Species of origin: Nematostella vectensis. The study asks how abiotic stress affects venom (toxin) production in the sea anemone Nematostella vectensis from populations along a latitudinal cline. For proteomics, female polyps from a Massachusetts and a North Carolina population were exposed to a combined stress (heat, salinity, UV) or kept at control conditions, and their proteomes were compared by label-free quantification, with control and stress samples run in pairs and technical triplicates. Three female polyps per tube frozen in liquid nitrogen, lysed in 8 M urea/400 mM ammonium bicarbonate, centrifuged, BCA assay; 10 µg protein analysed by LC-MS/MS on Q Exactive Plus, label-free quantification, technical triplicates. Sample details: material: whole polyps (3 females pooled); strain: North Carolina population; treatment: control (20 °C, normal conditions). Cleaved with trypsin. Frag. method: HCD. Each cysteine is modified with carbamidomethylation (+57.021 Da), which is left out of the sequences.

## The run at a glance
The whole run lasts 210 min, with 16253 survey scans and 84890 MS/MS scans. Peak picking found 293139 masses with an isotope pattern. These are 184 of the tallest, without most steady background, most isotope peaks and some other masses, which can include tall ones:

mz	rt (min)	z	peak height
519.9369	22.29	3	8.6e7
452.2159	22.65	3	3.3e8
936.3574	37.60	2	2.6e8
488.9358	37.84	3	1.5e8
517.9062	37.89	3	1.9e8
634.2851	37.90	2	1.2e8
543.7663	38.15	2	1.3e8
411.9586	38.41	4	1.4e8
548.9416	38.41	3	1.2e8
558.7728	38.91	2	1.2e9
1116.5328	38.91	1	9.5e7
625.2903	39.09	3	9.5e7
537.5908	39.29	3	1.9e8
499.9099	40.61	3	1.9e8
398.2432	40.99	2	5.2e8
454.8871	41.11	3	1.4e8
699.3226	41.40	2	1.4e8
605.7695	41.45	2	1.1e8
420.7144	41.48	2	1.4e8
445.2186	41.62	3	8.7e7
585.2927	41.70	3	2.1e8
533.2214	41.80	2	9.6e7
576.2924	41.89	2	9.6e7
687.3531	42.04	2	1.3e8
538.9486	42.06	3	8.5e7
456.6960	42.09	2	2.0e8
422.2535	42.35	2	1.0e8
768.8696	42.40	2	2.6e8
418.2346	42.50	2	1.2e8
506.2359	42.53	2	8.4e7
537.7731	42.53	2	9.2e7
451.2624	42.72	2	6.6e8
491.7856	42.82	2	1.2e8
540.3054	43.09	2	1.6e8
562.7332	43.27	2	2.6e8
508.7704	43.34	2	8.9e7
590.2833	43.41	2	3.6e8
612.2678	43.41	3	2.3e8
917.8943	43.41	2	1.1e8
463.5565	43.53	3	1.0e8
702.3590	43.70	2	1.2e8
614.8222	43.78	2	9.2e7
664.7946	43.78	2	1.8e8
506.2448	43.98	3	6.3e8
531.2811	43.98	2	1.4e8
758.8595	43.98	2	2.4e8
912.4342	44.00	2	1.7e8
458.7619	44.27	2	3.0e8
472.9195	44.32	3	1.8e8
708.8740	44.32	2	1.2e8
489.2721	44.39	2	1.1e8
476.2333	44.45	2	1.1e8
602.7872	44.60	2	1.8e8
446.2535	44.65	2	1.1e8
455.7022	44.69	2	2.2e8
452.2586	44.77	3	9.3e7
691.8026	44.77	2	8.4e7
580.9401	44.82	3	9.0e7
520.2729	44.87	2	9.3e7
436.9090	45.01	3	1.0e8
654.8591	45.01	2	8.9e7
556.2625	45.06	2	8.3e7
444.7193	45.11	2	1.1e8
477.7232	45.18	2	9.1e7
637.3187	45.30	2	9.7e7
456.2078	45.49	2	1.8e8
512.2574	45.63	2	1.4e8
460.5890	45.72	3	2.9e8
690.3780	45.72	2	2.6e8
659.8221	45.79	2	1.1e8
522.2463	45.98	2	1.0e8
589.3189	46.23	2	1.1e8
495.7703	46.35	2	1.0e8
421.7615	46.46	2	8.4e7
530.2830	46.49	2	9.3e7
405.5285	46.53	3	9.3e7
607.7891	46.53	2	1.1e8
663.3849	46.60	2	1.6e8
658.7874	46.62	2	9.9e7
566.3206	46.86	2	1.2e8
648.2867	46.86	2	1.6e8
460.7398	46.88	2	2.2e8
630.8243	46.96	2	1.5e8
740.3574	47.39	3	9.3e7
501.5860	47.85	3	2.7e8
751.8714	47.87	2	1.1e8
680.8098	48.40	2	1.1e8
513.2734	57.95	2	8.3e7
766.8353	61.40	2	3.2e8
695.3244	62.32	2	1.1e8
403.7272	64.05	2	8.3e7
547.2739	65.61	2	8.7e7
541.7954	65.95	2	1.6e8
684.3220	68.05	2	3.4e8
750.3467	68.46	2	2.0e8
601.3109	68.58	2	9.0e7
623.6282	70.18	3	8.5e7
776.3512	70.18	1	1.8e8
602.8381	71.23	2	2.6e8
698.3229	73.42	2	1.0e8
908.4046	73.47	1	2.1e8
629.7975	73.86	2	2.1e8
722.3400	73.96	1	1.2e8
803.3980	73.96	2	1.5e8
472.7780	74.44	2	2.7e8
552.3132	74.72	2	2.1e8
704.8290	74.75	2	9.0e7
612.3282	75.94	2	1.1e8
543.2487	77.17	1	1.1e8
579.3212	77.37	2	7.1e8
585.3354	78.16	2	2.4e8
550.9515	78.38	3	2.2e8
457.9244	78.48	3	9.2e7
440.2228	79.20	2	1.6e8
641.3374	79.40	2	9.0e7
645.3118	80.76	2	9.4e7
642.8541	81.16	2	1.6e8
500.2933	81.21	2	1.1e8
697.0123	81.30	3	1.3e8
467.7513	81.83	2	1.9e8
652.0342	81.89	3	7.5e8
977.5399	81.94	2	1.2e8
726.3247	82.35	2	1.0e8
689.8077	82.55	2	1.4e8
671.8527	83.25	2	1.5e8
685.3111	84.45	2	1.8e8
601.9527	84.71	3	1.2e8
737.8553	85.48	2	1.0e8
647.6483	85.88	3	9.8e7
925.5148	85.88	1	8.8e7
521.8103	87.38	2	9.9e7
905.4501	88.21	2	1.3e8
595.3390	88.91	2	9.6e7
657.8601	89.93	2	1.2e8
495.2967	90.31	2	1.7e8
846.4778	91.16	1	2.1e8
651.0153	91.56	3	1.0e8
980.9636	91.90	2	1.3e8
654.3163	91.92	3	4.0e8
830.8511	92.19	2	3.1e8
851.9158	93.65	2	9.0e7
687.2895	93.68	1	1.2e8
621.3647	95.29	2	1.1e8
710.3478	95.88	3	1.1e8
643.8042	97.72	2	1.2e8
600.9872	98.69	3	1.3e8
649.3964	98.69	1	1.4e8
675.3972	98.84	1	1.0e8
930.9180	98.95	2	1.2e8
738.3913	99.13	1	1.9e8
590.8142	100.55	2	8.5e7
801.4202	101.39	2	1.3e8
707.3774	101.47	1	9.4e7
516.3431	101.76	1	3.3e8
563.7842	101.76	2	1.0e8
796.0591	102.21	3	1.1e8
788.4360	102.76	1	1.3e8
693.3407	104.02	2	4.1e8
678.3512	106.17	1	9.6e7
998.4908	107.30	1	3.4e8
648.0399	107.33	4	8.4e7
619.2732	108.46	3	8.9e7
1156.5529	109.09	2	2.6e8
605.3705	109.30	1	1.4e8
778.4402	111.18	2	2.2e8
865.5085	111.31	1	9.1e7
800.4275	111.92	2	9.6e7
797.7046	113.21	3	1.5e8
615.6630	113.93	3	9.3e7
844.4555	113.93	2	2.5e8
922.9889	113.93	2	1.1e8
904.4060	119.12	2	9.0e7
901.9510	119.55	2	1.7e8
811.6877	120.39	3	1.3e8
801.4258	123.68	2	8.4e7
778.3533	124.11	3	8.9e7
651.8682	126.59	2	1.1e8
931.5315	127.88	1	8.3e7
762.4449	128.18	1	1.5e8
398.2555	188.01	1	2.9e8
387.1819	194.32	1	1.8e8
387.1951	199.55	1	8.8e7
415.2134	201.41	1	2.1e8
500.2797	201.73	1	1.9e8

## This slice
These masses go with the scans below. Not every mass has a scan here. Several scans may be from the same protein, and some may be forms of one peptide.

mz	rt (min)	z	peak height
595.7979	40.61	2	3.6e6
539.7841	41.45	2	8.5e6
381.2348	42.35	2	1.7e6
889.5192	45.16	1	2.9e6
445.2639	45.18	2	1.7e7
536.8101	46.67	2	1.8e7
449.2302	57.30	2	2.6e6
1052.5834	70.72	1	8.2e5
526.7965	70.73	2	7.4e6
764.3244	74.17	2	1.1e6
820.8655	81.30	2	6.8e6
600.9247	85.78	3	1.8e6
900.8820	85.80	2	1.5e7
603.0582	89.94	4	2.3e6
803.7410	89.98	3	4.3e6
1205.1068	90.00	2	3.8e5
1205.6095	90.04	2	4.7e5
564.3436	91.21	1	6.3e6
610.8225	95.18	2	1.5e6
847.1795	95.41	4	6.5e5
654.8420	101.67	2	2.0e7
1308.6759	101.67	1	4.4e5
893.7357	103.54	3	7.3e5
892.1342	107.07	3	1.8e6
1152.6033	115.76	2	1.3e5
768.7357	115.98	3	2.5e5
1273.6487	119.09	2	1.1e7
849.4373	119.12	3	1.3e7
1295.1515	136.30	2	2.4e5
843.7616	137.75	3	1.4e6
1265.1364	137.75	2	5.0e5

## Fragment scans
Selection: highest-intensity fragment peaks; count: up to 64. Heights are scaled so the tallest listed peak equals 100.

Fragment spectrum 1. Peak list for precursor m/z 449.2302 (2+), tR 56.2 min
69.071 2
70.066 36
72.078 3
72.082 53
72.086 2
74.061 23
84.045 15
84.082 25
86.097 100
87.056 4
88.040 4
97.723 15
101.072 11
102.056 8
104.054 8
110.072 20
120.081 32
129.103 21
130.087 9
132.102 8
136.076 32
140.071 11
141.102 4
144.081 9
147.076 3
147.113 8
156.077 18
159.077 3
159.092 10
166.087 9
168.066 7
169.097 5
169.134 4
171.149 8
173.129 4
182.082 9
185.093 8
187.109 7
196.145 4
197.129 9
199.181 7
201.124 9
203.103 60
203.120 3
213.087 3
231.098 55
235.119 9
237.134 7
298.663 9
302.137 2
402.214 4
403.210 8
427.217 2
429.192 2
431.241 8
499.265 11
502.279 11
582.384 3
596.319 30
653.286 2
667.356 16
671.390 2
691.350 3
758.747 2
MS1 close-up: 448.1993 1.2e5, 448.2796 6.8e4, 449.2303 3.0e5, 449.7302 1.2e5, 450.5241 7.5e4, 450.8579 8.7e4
Ions assigned:
y1 +F: 166.09
y3 +HV: 402.21
y4 +P: 499.27
y5 +P: 596.32
y5^2: 298.66
y6 +A: 667.36
b2 +TE: 231.10
b3 +A: 302.14
b2-H2O: 213.09
a1: 74.06
a2: 203.10
internal AP-CO: 141.10
internal AP: 169.10
internal PH: 235.12
internal HV: 237.13
internal APPH: 403.21
internal PPHV: 431.24
P immonium: 70.07
V immonium: 72.08
E-H2O immonium: 84.05
E immonium: 102.06
H immonium: 110.07
F immonium: 120.08
Proposed peptide: TEAPPHVF [good]

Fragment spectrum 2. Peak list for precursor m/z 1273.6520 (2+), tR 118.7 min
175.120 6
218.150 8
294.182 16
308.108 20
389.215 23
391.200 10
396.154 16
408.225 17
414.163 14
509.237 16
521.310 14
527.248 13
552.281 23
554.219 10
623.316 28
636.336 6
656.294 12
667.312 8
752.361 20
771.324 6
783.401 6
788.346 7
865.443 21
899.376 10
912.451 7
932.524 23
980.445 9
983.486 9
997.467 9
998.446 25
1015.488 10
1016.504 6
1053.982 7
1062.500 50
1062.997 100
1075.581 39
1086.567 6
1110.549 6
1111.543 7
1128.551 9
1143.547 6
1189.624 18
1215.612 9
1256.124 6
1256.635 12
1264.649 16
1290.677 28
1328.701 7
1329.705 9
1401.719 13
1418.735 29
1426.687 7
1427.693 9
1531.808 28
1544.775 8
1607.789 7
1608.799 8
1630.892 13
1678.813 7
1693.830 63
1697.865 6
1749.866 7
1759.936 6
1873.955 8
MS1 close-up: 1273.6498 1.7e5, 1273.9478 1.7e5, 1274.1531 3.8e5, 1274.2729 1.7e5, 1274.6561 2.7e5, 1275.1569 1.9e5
Ions assigned:
y2 +AK: 218.15
y4 +GN: 389.22
y5 +Y: 552.28
y6 +A: 623.32
y7 +E: 752.36
y8 +L: 865.44
y10 +PI: 1075.58
y11 +N: 1189.62
y12 +T: 1290.68
y13 +Q: 1418.74
y14 +I: 1531.81
y15 +V: 1630.89
y17 +DQ: 1873.96
b8: 788.35
b10 +QV: 1015.49
b11 +I: 1128.55
y13-NH3: 1401.72
b5-NH3: 414.16
b6-NH3: 527.25
b7-NH3: 656.29
b8-NH3: 771.32
b9-NH3: 899.38
b10-H2O: 997.47
b10-NH3: 998.45
b11-H2O: 1110.55
b11-NH3: 1111.54
precursor-H2O^2: 1264.65
Proposed peptide: QTGGSLEDQVIQTNPILEAYGNAK [firm]

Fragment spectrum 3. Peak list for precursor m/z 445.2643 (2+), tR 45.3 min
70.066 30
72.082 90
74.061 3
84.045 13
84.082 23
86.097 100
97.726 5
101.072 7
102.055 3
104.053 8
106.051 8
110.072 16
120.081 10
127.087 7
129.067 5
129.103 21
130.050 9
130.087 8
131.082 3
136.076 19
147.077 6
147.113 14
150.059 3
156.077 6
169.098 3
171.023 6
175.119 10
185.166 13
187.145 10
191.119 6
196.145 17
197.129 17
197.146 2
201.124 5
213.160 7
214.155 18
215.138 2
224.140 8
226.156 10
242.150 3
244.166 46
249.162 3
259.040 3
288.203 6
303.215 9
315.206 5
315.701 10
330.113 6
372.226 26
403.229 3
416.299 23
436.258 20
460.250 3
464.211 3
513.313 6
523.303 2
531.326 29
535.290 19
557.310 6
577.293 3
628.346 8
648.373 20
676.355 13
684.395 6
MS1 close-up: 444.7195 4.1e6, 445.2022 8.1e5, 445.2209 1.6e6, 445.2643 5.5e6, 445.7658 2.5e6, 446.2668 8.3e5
Ions assigned:
y1 +K: 147.11
y2 +P: 244.17
y3 +A: 315.21
y4 +G: 372.23
y5 +Y: 535.29
y6 +L: 648.37
b2 +QI: 242.15
y1-H2O: 129.10
y1-NH3: 130.09
y2-H2O: 226.16
b2-H2O: 224.14
b5-H2O: 557.31
b6-H2O: 628.35
a1: 101.07
a2: 214.16
precursor-H2O^2: 436.26
internal GA: 129.07
internal AP: 169.10
P immonium: 70.07
Q-NH3 immonium: 84.05
K-NH3 immonium: 84.08
L/I immonium: 86.10
Y immonium: 136.08
Proposed peptide: QILYGAPK [firm]

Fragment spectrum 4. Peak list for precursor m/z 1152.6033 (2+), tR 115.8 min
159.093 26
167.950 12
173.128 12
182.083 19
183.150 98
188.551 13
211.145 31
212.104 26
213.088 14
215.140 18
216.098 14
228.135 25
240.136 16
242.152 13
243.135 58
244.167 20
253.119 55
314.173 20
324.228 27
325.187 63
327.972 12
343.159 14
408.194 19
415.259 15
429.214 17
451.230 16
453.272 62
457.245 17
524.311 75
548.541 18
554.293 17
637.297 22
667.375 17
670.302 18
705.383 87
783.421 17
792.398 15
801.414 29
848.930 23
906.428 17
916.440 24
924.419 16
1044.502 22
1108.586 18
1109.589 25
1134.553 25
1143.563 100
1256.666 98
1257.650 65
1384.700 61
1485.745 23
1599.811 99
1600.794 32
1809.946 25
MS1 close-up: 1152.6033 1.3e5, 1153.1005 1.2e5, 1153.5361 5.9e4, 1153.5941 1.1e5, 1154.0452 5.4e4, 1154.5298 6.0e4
Ions assigned:
y1 +Y: 182.08
y2 +A: 253.12
y6: 705.38
b8: 801.41
b9 +D: 916.44
b10 +Q: 1044.50
b11 +V: 1143.56
b12 +I: 1256.67
b13 +Q: 1384.70
b14 +T: 1485.75
b15 +N: 1599.81
b16^2 +P: 848.93
b17 +I: 1809.95
b2-NH3: 240.14
internal TGG: 216.10
internal LEA: 314.17
internal PIL: 324.23
internal NPI: 325.19
internal PILE: 453.27
internal IQTN: 457.25
internal PILEA: 524.31
Proposed peptide: KQTGGSLEDQVIQTNPILEAY [firm]

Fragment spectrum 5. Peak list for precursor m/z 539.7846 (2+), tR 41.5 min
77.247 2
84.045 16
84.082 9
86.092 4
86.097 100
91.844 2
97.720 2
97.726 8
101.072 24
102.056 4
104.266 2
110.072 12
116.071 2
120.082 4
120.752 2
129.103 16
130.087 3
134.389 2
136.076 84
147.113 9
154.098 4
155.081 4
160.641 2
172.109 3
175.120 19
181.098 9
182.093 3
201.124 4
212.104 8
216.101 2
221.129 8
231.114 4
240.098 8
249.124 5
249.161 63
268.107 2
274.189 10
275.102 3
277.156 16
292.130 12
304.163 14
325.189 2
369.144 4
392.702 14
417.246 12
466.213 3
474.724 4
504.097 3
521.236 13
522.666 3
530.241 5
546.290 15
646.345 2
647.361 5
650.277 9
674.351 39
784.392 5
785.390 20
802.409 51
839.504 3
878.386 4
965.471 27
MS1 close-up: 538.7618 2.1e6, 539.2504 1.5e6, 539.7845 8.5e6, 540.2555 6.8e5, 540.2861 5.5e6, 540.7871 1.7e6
Ions assigned:
y1 +R: 175.12
y2 +E: 304.16
y3 +I: 417.25
y4 +E: 546.29
y5 +Q: 674.35
y6 +Q: 802.41
y7 +Y: 965.47
b2 +IY: 277.16
y6-H2O: 784.39
y6-H2O^2: 392.70
y7-NH3^2: 474.72
a2: 249.16
internal YQ: 292.13
E-H2O immonium: 84.05
L/I immonium: 86.10
Q immonium: 101.07
E immonium: 102.06
Y immonium: 136.08
Proposed peptide: IYQQEIER [firm]

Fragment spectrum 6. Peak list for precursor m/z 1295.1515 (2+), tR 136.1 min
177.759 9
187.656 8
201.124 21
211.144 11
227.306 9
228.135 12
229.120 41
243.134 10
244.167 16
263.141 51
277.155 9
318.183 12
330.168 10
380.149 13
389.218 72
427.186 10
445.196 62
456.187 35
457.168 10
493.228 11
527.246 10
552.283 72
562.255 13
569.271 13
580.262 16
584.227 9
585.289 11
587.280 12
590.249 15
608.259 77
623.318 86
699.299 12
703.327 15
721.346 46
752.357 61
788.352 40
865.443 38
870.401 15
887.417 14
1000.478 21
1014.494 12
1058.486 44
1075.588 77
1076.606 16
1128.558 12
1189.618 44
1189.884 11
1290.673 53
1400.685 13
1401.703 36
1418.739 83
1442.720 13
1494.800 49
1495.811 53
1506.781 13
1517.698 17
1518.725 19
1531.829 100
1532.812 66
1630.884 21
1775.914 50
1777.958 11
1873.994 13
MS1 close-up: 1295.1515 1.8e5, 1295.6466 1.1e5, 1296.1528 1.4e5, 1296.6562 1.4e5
Ions assigned:
y4: 389.22
y5 +Y: 552.28
y6 +A: 623.32
y7 +E: 752.36
y8 +L: 865.44
y10 +PI: 1075.59
y11 +N: 1189.62
y12 +T: 1290.67
y13 +Q: 1418.74
y14 +I: 1531.83
y15 +V: 1630.88
y17 +DQ: 1873.99
b6: 587.28
b10: 1058.49
b13 +IQT: 1400.69
y2-NH3: 201.12
y13-NH3: 1401.70
b5-H2O: 456.19
b5-NH3: 457.17
b6-H2O: 569.27
b7-NH3: 699.30
internal PI: 211.14
internal QV: 228.14
internal LE: 243.13
internal SLE: 330.17
internal SLED: 445.20
Proposed peptide: [Carbamyl]-QTGGSLEDQVIQTNPILEAYGNAK [tentative]

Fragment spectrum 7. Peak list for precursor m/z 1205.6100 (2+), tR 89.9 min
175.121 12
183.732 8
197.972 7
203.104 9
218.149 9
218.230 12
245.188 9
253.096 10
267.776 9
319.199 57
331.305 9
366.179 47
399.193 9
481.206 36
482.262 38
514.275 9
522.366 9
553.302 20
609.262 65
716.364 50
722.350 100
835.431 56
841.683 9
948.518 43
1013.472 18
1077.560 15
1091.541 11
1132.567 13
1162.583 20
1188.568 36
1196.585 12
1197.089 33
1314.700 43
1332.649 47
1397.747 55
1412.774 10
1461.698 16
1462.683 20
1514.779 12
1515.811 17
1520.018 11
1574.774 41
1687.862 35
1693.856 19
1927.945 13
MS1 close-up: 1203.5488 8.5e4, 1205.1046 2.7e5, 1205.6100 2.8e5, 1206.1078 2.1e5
Ions assigned:
y2 +AK: 218.15
y3 +T: 319.20
y4 +Y: 482.26
y5 +A: 553.30
y6 +Y: 716.36
y12: 1332.65
y13 +E: 1461.70
y14 +L: 1574.77
y15 +L: 1687.86
b3 +DLH: 366.18
b4 +D: 481.21
b5 +Q: 609.26
b6 +L: 722.35
b7 +L: 835.43
b8 +L: 948.52
b9 +E: 1077.56
b15: 1693.86
b17 +YA: 1927.95
precursor-NH3^2: 1196.59
internal HD: 253.10
precursor-NH3^2+i: 1197.09
Proposed peptide: DLHDQLLLESNKTADYAYTAK at M+1 [firm]

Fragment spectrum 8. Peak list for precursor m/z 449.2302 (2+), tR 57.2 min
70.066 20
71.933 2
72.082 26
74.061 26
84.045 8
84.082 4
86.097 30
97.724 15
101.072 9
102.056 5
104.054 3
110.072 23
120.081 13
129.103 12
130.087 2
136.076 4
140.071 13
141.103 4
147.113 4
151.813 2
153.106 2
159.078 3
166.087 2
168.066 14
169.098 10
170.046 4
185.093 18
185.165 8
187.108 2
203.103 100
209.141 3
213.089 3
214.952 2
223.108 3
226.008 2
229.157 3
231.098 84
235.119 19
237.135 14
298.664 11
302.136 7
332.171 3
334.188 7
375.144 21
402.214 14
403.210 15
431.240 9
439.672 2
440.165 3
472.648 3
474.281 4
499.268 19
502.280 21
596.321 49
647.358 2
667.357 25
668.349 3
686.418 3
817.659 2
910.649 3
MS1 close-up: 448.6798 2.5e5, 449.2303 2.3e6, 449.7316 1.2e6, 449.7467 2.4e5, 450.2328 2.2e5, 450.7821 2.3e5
The same precursor as scan 1. Shared peaks include scan 1's b2, b3, y1, y3, y4, y5, y5^2 and y6.
Ions assigned:
y1 +F: 166.09
y3 +HV: 402.21
y4 +P: 499.27
y5 +P: 596.32
y5^2: 298.66
y6 +A: 667.36
b2 +TE: 231.10
b3 +A: 302.14
b2-H2O: 213.09
a1: 74.06
a2: 203.10
internal AP-CO: 141.10
internal AP: 169.10
internal HV-CO: 209.14
internal PH: 235.12
internal HV: 237.14
internal PPH: 332.17
internal PHV: 334.19
internal APPH: 403.21
internal PPHV: 431.24
P immonium: 70.07
V immonium: 72.08
E-H2O immonium: 84.05
E immonium: 102.06
H immonium: 110.07
F immonium: 120.08
Proposed peptide: TEAPPHVF [firm]

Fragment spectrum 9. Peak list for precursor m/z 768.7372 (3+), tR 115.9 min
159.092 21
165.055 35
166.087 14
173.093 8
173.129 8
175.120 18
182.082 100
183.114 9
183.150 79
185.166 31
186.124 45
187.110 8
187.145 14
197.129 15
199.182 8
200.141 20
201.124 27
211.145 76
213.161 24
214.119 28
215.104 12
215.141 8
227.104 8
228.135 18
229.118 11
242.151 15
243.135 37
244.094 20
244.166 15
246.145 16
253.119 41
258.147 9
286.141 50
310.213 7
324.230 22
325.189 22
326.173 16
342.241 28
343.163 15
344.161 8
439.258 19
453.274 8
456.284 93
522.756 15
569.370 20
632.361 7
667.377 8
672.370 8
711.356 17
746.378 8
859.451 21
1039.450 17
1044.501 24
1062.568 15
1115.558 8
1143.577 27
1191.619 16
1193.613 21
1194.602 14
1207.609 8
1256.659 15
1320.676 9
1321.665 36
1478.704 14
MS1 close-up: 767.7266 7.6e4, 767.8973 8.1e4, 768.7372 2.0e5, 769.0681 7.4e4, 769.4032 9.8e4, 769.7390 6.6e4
Same neutral mass as scan 4, at another charge and at about the same time. The peaks in common include scan 4's b10, b11, b12, y1 and y2.
Ions assigned:
y1 +Y: 182.08
y2 +A: 253.12
b7: 672.37
b10 +EDQ: 1044.50
b10^2: 522.76
b11 +V: 1143.58
b12 +I: 1256.66
Proposed peptide: KQTGGSLEDQVIQTNPILEAY [good]

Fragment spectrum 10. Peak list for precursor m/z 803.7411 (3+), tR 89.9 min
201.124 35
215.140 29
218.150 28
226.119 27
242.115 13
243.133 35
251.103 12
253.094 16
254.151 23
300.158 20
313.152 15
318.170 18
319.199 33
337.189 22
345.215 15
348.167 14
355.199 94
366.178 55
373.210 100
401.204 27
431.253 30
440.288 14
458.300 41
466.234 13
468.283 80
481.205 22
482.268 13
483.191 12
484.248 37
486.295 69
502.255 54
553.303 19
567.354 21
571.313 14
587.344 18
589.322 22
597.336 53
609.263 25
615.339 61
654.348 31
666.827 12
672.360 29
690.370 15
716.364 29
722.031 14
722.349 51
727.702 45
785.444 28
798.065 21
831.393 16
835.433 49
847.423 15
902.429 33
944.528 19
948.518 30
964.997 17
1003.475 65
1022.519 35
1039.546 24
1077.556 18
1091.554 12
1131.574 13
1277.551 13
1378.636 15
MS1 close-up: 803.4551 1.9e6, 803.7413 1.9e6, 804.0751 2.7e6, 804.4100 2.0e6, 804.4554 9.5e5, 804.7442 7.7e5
Ions assigned:
y2 +AK: 218.15
y3 +T: 319.20
y5 +AY: 553.30
y6 +Y: 716.36
y7 +D: 831.39
y8 +A: 902.43
y9 +T: 1003.48
y10 +K: 1131.57
y12^2 +SN: 666.83
y17^2: 965.00
y18^2 +D: 1022.52
y19^3 +H: 727.70
b3 +DLH: 366.18
b4 +D: 481.21
b5 +Q: 609.26
b6 +L: 722.35
b7 +L: 835.43
b8 +L: 948.52
b9 +E: 1077.56
b15^2: 847.42
b3-H2O: 348.17
a2: 201.12
precursor-NH3^3: 798.07
Proposed peptide: DLHDQLLLESNKTADYAYTAK [firm]

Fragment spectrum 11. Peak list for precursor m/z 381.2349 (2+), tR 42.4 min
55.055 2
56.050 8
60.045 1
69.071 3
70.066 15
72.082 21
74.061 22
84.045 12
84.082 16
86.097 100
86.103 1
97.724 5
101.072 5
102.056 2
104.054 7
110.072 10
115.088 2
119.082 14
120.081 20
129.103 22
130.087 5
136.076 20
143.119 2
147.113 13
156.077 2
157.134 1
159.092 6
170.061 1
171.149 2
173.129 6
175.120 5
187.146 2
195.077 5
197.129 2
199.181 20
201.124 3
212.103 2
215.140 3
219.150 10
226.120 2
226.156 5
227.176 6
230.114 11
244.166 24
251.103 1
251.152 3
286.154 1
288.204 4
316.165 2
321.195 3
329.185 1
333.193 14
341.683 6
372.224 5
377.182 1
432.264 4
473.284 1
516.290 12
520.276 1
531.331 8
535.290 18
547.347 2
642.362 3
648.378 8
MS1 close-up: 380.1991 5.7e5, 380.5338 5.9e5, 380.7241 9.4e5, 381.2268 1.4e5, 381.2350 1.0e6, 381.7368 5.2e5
Against scan 3, this peptide measures about 128.06 Da lighter. The peaks in common include scan 3's y1, y2, y4, y5 and y6.
Ions assigned:
y1 +K: 147.11
y2 +P: 244.17
y4 +GA: 372.22
y5 +Y: 535.29
y6 +L: 648.38
b2 +IL: 227.18
y1-H2O: 129.10
y1-NH3: 130.09
y2-H2O: 226.16
a2: 199.18
internal GAP: 226.12
P immonium: 70.07
K-NH3 immonium: 84.08
L/I immonium: 86.10
Y immonium: 136.08
Proposed peptide: ILYGAPK [firm]

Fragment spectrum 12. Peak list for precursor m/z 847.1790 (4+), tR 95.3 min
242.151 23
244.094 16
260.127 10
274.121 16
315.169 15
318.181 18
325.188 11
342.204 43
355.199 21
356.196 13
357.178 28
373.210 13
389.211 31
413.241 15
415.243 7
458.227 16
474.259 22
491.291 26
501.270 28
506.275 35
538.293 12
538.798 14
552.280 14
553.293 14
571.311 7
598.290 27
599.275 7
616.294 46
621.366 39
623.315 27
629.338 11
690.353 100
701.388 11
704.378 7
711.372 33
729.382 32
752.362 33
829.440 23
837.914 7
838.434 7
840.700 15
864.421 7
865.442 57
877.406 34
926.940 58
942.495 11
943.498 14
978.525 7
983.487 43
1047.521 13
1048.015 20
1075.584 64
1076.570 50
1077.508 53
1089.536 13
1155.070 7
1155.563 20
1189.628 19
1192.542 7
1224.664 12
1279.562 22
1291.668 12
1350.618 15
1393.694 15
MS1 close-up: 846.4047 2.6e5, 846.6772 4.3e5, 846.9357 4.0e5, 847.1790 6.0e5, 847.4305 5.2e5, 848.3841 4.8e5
Ions assigned:
y4: 389.21
y5 +Y: 552.28
y6 +A: 623.32
y7 +E: 752.36
y8 +L: 865.44
y9 +I: 978.53
y10 +P: 1075.58
y10^2: 538.29
y11 +N: 1189.63
b16^2: 877.41
b17^2 +V: 926.94
b18^2 +I: 983.49
b19^2 +Q: 1047.52
b21^2 +TN: 1155.07
y3-NH3: 315.17
b20-NH3^2: 1089.54
internal NPI: 325.19
y10^2+i: 538.80
b19^2+i: 1048.02
b21^2+i: 1155.56
Proposed peptide: ADEEHKKQTGGSLEDQVIQTNPILEAYGNAK at M+2 [fair] or ADEEHKKQTGGSLEDQVIQTN[Deamidated]PILEAYGNAK at M+1 [speculative]
A deamidated peptide is hard to tell from a heavier isotope of the unmodified one.

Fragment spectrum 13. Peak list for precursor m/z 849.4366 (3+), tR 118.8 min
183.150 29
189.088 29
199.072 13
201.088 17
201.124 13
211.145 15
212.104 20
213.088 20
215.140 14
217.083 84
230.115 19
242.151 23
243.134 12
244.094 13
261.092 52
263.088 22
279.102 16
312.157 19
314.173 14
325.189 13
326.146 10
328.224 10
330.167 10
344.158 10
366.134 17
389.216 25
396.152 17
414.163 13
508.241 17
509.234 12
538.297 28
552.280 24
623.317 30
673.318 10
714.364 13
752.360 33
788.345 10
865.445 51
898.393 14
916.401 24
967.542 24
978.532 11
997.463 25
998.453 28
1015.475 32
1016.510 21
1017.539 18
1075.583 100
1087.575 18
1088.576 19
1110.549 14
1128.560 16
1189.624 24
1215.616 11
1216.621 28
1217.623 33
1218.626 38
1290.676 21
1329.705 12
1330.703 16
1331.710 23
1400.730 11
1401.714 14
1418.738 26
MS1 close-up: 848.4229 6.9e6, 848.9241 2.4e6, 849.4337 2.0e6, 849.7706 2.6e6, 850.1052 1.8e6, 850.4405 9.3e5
Same neutral mass as scan 2, in a different charge state and at about the same time. The peaks in common include scan 2's y5, y6, y7, y8, y10, y11, y12 and y13.
Ions assigned:
y4: 389.22
y5 +Y: 552.28
y6 +A: 623.32
y7 +E: 752.36
y8 +L: 865.45
y9 +I: 978.53
y10 +P: 1075.58
y10^2: 538.30
y11 +N: 1189.62
y12 +T: 1290.68
y13 +Q: 1418.74
b2 +QT: 230.12
b4 +GG: 344.16
b7 +SLE: 673.32
b8 +D: 788.35
b9 +Q: 916.40
b10 +V: 1015.48
b11 +I: 1128.56
y2-NH3: 201.12
y13-H2O: 1400.73
y13-NH3: 1401.71
b2-H2O: 212.10
b2-NH3: 213.09
b4-H2O: 326.15
b5-NH3: 414.16
b9-H2O: 898.39
b10-H2O: 997.46
b10-NH3: 998.45
b11-H2O: 1110.55
internal PI-CO: 183.15
internal EA: 201.09
internal PI: 211.15
internal LE-CO: 215.14
internal IQ: 242.15
internal LE: 243.13
internal DQ: 244.09
internal SLE-H2O: 312.16
internal LEA: 314.17
internal NPI: 325.19
internal SLE: 330.17
Proposed peptide: QTGGSLEDQVIQTNPILEAYGNAK [firm]

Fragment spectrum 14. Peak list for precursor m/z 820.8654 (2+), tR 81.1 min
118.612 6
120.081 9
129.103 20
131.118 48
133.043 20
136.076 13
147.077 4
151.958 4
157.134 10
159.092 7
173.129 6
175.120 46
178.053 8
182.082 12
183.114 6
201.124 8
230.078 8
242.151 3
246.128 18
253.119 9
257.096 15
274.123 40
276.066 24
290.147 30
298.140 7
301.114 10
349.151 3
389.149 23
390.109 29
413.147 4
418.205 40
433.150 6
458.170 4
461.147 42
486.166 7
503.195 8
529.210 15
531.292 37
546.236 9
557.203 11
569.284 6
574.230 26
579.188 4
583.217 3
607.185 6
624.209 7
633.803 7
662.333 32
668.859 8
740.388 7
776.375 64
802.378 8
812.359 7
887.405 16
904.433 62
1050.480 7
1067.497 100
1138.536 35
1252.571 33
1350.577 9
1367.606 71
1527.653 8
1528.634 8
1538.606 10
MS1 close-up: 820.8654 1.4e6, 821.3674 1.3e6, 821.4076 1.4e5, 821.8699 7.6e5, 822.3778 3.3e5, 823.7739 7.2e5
Ions assigned:
y1 +R: 175.12
y2 +D: 290.15
y3 +Q: 418.21
y4 +L: 531.29
y5 +M: 662.33
y6 +N: 776.38
y7 +Q: 904.43
y8 +Y: 1067.50
y9 +A: 1138.54
y10 +N: 1252.57
y11 +D: 1367.61
b2 +IC: 274.12
b3 +D: 389.15
b4 +N: 503.20
b5 +A: 574.23
y7-NH3: 887.41
y8-NH3: 1050.48
y11-NH3: 1350.58
b4-NH3: 486.17
b5-NH3: 557.20
a2: 246.13
a5: 546.24
internal DN: 230.08
internal LQ: 242.15
internal CD: 276.07
internal DNA: 301.11
internal NAY: 349.15
internal CDN: 390.11
internal CDNA: 461.15
C(cam) immonium: 133.04
Y immonium: 136.08
Proposed peptide: ICDNAYQNMLQDR [firm]

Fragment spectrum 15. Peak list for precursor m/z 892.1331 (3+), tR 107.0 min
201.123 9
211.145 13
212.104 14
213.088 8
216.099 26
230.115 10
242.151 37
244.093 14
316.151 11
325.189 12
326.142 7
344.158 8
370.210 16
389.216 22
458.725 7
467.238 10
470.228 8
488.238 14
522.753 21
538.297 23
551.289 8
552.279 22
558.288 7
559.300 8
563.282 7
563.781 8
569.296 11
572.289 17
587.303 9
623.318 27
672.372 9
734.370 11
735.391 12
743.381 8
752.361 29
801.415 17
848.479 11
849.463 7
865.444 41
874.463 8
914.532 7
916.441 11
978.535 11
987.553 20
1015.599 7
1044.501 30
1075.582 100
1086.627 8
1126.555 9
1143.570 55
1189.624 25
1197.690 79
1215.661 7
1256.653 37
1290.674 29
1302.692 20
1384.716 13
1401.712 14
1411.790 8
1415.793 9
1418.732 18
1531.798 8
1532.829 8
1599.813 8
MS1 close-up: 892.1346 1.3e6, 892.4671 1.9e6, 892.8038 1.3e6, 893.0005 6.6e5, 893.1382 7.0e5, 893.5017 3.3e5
Relative to scan 2, the neutral mass is about 128.09 Da heavier. Recurring here: scan 2's y5, y6, y7, y8, y10, y11, y12 and y13. Moved by the same mass: that scan's b8 to 916.44 (b9 here), b10 to 1143.57 (b11 here), b11 to 1256.65 (b12 here).
Ions assigned:
y4: 389.22
y5 +Y: 552.28
y6 +A: 623.32
y7 +E: 752.36
y8 +L: 865.44
y9 +I: 978.54
y10 +P: 1075.58
y10^2: 538.30
y11 +N: 1189.62
y12 +T: 1290.67
y13 +Q: 1418.73
b7: 672.37
b8 +E: 801.42
b9 +D: 916.44
b9^2: 458.73
b10 +Q: 1044.50
b10^2: 522.75
b11 +V: 1143.57
b11^2: 572.29
b12 +I: 1256.65
b13 +Q: 1384.72
b14^2 +T: 743.38
b15 +N: 1599.81
y2-NH3: 201.12
y13-NH3: 1401.71
b11-H2O^2: 563.28
internal PI: 211.15
internal NP: 212.10
internal TN: 216.10
internal QT: 230.12
internal IQ: 242.15
internal DQ: 244.09
internal NPI: 325.19
internal QTN: 344.16
b11-H2O^2+i: 563.78
Proposed peptide: KQTGGSLEDQVIQTNPILEAYGNAK [firm]

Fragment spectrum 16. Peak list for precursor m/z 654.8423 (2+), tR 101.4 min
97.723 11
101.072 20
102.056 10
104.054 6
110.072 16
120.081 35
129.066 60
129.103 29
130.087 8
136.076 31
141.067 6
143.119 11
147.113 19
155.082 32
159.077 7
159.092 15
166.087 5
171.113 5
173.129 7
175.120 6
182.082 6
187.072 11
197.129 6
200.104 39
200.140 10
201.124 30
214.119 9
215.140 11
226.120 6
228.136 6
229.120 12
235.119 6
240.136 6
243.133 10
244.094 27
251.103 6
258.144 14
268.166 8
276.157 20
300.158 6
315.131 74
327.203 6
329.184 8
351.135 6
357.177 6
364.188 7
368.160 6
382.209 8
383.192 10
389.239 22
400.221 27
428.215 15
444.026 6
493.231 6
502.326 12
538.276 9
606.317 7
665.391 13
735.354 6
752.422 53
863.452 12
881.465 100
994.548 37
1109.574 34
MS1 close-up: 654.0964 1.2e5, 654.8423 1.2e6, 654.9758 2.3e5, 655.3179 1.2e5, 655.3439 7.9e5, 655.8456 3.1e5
Ions assigned:
y1 +K: 147.11
y2 +E: 276.16
y3 +L: 389.24
y4 +L: 502.33
y5 +Y: 665.39
y6 +S: 752.42
y7 +E: 881.47
y8 +I: 994.55
y9 +D: 1109.57
b2 +AG: 129.07
b3 +A: 200.10
b4 +D: 315.13
b5 +I: 428.22
y1-H2O: 129.10
y1-NH3: 130.09
y2-H2O: 258.14
y7-H2O: 863.45
a2: 101.07
a5: 400.22
internal AD-CO: 159.08
internal AD: 187.07
internal DI-CO: 201.12
internal IE-CO: 215.14
internal DI: 229.12
internal IE: 243.13
internal GAD: 244.09
internal SY: 251.10
internal ADI: 300.16
internal GADI: 357.18
internal SYL: 364.19
internal IESY: 493.23
E immonium: 102.06
Y immonium: 136.08
Proposed peptide: AGADIESYLLEK [firm]

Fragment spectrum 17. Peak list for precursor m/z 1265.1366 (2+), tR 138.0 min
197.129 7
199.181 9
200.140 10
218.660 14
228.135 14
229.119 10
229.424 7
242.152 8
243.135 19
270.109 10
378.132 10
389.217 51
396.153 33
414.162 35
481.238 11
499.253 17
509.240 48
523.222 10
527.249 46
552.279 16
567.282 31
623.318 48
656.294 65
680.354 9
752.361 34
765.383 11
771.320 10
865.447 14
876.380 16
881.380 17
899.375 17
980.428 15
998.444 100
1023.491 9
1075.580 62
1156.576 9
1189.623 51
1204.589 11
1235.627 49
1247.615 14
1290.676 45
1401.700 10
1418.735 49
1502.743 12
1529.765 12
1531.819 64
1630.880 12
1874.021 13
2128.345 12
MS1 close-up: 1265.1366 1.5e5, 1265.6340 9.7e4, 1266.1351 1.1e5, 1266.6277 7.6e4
Against scan 13, the neutral mass is about 17.03 Da lighter. Shared peaks include scan 13's y5, y6, y7, y8, y10, y11, y12 and y13. Moved by the same mass: that scan's b7 to 656.29, b8 to 771.32, b9 to 899.38, b10 to 998.44.
Ions assigned:
y4: 389.22
y5 +Y: 552.28
y6 +A: 623.32
y7 +E: 752.36
y8 +L: 865.45
y10 +PI: 1075.58
y11 +N: 1189.62
y12 +T: 1290.68
y13 +Q: 1418.74
y14 +I: 1531.82
y15 +V: 1630.88
b3 +[Gln->pyro-Glu]-QTG: 270.11
b5 +GS: 414.16
b6 +L: 527.25
b7 +E: 656.29
b8 +D: 771.32
b9 +Q: 899.38
b10 +V: 998.44
y2-H2O: 200.14
y13-NH3: 1401.70
b5-H2O: 396.15
b6-H2O: 509.24
b10-H2O: 980.43
a6: 499.25
internal QV: 228.14
internal IQ: 242.15
internal LE: 243.14
Proposed peptide: [Gln->pyro-Glu]-QTGGSLEDQVIQTNPILEAYGNAK [firm]

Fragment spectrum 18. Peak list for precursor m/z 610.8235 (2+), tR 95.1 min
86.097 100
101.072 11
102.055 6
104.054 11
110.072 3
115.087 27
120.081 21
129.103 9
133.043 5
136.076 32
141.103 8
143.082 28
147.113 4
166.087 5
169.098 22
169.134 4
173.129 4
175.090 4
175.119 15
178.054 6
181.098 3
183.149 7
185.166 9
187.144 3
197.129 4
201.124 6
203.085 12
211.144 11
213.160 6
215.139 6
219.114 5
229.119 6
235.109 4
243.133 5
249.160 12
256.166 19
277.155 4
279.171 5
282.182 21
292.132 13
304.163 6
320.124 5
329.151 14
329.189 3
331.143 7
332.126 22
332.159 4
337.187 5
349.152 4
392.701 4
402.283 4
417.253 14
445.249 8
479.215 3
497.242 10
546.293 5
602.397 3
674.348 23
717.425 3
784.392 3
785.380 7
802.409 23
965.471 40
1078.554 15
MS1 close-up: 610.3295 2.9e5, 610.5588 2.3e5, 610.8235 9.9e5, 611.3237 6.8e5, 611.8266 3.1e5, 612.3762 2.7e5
Relative to scan 5, this peptide measures about 142.08 Da heavier. Recurring here: scan 5's y1, y2, y4, y5, y6 and y7.
Ions assigned:
y1 +R: 175.12
y2 +E: 304.16
y4 +EI: 546.29
y5 +Q: 674.35
y6 +Q: 802.41
y7 +Y: 965.47
y8 +I: 1078.55
b1 +[Carbamyl]-V: 143.08
b2 +I: 256.17
y6-H2O: 784.39
y6-NH3: 785.38
y6-H2O^2: 392.70
a1: 115.09
internal EI-CO: 215.14
internal EI: 243.13
internal IY-CO: 249.16
internal IY: 277.16
internal YQ: 292.13
L/I immonium: 86.10
Q immonium: 101.07
E immonium: 102.06
Y immonium: 136.08
Proposed peptide: [Carbamyl]-VIYQQEIER [fair]

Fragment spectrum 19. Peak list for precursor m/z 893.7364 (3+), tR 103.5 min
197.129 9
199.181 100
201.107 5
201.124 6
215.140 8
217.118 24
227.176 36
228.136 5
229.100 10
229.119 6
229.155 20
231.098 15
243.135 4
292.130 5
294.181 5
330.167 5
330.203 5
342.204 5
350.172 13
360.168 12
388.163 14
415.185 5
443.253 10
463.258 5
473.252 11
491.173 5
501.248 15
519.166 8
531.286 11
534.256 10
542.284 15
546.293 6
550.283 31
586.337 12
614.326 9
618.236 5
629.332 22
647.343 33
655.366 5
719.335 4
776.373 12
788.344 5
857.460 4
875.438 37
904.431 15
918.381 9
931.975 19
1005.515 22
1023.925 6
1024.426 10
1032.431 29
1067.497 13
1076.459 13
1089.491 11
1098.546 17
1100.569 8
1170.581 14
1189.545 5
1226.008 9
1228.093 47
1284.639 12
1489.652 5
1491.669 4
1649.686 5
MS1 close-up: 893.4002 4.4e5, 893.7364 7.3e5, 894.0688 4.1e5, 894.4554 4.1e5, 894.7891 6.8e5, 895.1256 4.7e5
Relative to scan 14, this peptide measures about 1038.47 Da heavier. Shared peaks include scan 14's y4, y6, y7 and y8.
Ions assigned:
y4: 531.29
y6 +NM: 776.37
y7 +Q: 904.43
y8 +Y: 1067.50
y8^2: 534.26
y16^2: 1023.93
y19^2 +PPH: 1189.55
b2 +TE: 231.10
y16^2+i: 1024.43
Proposed peptide: TEAPPHVFCICDNAYQNMLQDR [good]

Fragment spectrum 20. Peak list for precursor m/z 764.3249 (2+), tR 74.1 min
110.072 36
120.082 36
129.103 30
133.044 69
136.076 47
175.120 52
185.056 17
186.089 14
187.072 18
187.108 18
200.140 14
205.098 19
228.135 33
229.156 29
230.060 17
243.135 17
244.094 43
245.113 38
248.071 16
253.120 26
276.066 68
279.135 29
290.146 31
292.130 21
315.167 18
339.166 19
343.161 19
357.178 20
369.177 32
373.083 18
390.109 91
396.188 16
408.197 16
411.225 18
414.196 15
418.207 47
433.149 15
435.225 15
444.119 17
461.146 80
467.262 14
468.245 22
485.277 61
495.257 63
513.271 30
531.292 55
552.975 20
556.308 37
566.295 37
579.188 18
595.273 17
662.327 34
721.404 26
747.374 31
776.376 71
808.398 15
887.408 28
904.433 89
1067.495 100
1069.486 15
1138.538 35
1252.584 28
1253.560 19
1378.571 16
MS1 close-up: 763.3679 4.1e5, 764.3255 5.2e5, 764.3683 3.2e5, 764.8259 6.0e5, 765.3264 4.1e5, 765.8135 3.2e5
Relative to scan 14, the neutral mass is about 113.08 Da lighter. The peaks in common include that scan's y3, y4, y5, y6, y7, y8, y9 and y10. Moved by the same mass: scan 14's b3 to 276.07 (b2 here), b4 to 390.11 (b3 here), b5 to 461.15 (b4 here).
Ions assigned:
y1 +R: 175.12
y2 +D: 290.15
y3 +Q: 418.21
y4 +L: 531.29
y5 +M: 662.33
y6 +N: 776.38
y7 +Q: 904.43
y8 +Y: 1067.50
y9 +A: 1138.54
y10 +N: 1252.58
b2 +CD: 276.07
b3 +N: 390.11
b4 +A: 461.15
y7-NH3: 887.41
b3-NH3: 373.08
b4-NH3: 444.12
a1: 133.04
a2: 248.07
a4: 433.15
internal NA: 186.09
internal QD: 244.09
internal YQ: 292.13
internal LQD: 357.18
Y immonium: 136.08
Proposed peptide: CDNAYQNMLQDR [firm]

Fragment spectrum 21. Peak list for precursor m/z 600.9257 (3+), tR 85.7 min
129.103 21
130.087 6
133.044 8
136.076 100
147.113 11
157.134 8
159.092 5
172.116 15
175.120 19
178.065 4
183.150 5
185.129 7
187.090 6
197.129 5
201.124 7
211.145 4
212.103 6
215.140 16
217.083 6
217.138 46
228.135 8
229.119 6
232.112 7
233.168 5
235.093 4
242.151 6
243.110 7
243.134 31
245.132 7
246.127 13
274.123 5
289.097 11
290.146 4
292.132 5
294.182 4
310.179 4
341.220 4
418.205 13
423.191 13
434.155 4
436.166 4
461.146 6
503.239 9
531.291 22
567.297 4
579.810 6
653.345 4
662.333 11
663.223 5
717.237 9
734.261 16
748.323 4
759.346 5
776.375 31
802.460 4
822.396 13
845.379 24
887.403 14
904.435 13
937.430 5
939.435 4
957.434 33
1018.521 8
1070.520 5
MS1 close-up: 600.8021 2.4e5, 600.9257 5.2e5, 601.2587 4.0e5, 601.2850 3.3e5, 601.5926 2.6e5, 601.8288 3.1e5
Compared with scan 14, the neutral mass is about 160.04 Da heavier. The peaks in common include scan 14's y1, y2, y3, y4, y5, y6 and y7. Moved by the same mass: scan 14's b2 to 434.16 (b3 here), b4 to 663.22 (b5 here), b5 to 734.26 (b6 here).
Ions assigned:
y1 +R: 175.12
y2 +D: 290.15
y3 +Q: 418.21
y4 +L: 531.29
y5 +M: 662.33
y6 +N: 776.38
y7 +Q: 904.44
b2 +CI: 274.12
b3 +C: 434.16
b5 +DN: 663.22
b6 +A: 734.26
y6-NH3: 759.35
y7-NH3: 887.40
b6-NH3: 717.24
a1: 133.04
a2: 246.13
internal ML-CO: 217.14
internal LQ: 242.15
internal QN: 243.11
internal ML: 245.13
internal YQ: 292.13
internal CDNA: 461.15
Y immonium: 136.08
Proposed peptide: CICDNAYQNMLQDR [firm]

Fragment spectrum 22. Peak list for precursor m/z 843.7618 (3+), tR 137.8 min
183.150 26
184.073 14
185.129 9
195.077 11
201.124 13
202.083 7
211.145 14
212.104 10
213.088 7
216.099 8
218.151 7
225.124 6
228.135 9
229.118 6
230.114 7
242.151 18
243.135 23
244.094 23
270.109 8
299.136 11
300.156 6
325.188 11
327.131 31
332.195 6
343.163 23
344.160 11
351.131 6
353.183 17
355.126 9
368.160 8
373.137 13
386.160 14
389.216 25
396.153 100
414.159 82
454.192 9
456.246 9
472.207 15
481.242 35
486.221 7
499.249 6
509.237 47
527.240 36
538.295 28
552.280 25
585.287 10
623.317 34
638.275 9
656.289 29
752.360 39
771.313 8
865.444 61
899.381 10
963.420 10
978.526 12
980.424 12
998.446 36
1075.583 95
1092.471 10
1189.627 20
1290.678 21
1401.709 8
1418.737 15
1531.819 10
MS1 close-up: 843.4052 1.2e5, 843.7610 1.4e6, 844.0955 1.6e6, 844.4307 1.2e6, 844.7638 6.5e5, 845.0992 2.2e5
The same neutral mass as scan 17, at another charge and at about the same time. Recurring here: scan 17's y6, y7, y8, y10, y11, y12, y13 and y14.
Ions assigned:
y2 +AK: 218.15
y3 +N: 332.20
y4 +G: 389.22
y5 +Y: 552.28
y6 +A: 623.32
y7 +E: 752.36
y8 +L: 865.44
y9 +I: 978.53
y10 +P: 1075.58
y10^2: 538.30
y11 +N: 1189.63
y12 +T: 1290.68
y13 +Q: 1418.74
y14 +I: 1531.82
b2 +[Gln->pyro-Glu]-QT: 213.09
b3 +G: 270.11
b4 +G: 327.13
b5 +S: 414.16
b7 +LE: 656.29
b8 +D: 771.31
b9 +Q: 899.38
b10 +V: 998.45
y2-NH3: 201.12
y13-NH3: 1401.71
b2-H2O: 195.08
b5-H2O: 396.15
b6-H2O: 509.24
b7-H2O: 638.28
a4: 299.14
internal PI-CO: 183.15
internal GGS-H2O: 184.07
internal GGS: 202.08
internal PI: 211.15
internal NP: 212.10
internal TN: 216.10
internal LE-H2O: 225.12
internal QV: 228.14
internal QT: 230.11
internal IQ: 242.15
internal LE: 243.14
internal DQ: 244.09
internal NPI: 325.19
internal DQV: 343.16
internal QTN: 344.16
internal EDQ-H2O: 355.13
internal EDQ: 373.14
internal DQVI: 456.25
internal EDQV: 472.21
internal LEDQ: 486.22
Proposed peptide: [Gln->pyro-Glu]-QTGGSLEDQVIQTNPILEAYGNAK [firm]

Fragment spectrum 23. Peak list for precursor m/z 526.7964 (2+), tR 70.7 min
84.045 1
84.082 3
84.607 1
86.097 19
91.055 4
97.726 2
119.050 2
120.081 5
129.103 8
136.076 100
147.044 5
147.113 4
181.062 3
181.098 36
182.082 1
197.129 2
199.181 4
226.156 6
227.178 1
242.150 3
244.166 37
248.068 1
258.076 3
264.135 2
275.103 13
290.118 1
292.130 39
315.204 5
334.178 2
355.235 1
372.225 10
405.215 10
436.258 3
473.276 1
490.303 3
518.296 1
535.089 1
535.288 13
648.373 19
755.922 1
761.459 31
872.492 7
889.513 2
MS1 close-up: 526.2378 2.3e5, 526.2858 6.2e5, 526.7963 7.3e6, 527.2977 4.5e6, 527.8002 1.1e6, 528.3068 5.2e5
Against scan 3, the neutral mass is about 163.06 Da heavier. Shared peaks include scan 3's y1, y2, y3, y4, y5 and y6. Moved by the same mass: scan 3's b2 to 405.22 (b3 here).
Ions assigned:
y1 +K: 147.11
y2 +P: 244.17
y3 +A: 315.20
y4 +G: 372.23
y5 +Y: 535.29
y6 +L: 648.37
y7 +I: 761.46
y8 +Q: 889.51
b2 +YQ: 292.13
b3 +I: 405.22
b4 +L: 518.30
y1-H2O: 129.10
y2-H2O: 226.16
y8-NH3: 872.49
b2-NH3: 275.10
a2: 264.14
a4: 490.30
internal IL-CO: 199.18
internal IL: 227.18
internal QI: 242.15
internal LYG: 334.18
internal QIL: 355.24
Q-NH3 immonium: 84.05
K-NH3 immonium: 84.08
L/I immonium: 86.10
Y immonium: 136.08
Proposed peptide: YQILYGAPK [firm]

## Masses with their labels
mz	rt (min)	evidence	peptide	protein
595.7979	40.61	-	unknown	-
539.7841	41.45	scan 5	IYQQEIER	Uncharacterized protein (A7RUG0)
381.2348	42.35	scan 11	ILYGAPK	Uncharacterized protein (A7RUG0)
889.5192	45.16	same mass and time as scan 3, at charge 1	QILYGAPK	Uncharacterized protein (A7RUG0)
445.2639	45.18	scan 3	QILYGAPK	Uncharacterized protein (A7RUG0)
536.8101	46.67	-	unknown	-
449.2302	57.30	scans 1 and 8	TEAPPHVF	Uncharacterized protein (A7RUG0)
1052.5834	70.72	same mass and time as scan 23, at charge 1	YQILYGAPK	Uncharacterized protein (A7RUG0)
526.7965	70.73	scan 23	YQILYGAPK	Uncharacterized protein (A7RUG0)
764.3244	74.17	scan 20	CDNAYQNMLQDR	Uncharacterized protein (A7RUG0)
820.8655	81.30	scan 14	ICDNAYQNMLQDR	Uncharacterized protein (A7RUG0)
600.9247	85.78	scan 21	CICDNAYQNMLQDR	Uncharacterized protein (A7RUG0)
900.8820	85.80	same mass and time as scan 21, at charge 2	CICDNAYQNMLQDR	Uncharacterized protein (A7RUG0)
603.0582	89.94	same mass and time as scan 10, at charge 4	DLHDQLLLESNKTADYAYTAK	Uncharacterized protein (A7RUG0)
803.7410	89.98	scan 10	DLHDQLLLESNKTADYAYTAK	Uncharacterized protein (A7RUG0)
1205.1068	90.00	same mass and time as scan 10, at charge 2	DLHDQLLLESNKTADYAYTAK	Uncharacterized protein (A7RUG0)
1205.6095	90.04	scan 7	DLHDQLLLESNKTADYAYTAK at M+1	Uncharacterized protein (A7RUG0)
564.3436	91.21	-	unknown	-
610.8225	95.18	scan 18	[Carbamyl]-VIYQQEIER (uncertain)	Uncharacterized protein (A7RUG0), if the peptide is right
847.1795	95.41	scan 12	ADEEHKKQTGGSLEDQVIQTNPILEAYGNAK at M+2 (uncertain)	Uncharacterized protein (A7RUG0)
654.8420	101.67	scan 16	AGADIESYLLEK	Uncharacterized protein (A7RUG0)
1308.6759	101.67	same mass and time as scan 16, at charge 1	AGADIESYLLEK	Uncharacterized protein (A7RUG0)
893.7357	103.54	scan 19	TEAPPHVFCICDNAYQNMLQDR	Uncharacterized protein (A7RUG0)
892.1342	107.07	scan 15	KQTGGSLEDQVIQTNPILEAYGNAK	Uncharacterized protein (A7RUG0)
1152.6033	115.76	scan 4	KQTGGSLEDQVIQTNPILEAY	Uncharacterized protein (A7RUG0)
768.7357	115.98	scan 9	KQTGGSLEDQVIQTNPILEAY	Uncharacterized protein (A7RUG0)
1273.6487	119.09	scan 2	QTGGSLEDQVIQTNPILEAYGNAK	Uncharacterized protein (A7RUG0)
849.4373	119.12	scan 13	QTGGSLEDQVIQTNPILEAYGNAK	Uncharacterized protein (A7RUG0)
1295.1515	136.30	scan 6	[Carbamyl]-QTGGSLEDQVIQTNPILEAYGNAK (only a guess)	Uncharacterized protein (A7RUG0), if the peptide is right
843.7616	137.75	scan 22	[Gln->pyro-Glu]-QTGGSLEDQVIQTNPILEAYGNAK	Uncharacterized protein (A7RUG0)
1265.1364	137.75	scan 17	[Gln->pyro-Glu]-QTGGSLEDQVIQTNPILEAYGNAK	Uncharacterized protein (A7RUG0)

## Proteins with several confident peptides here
- Scans 1, 2, 3, 4, 5, 7, 8, 9, 10, 11, 12, 13, 14, 15, 16, 17, 19, 20, 21, 22 and 23: 15 peptides of Uncharacterized protein (NEMVEDRAFT_v1g93924, A7RUG0). These scans cover residues 143-164, 200-230, 255-266, 270-277 and 283-312 of its 521 residues. Scans 6 and 18 may belong here too.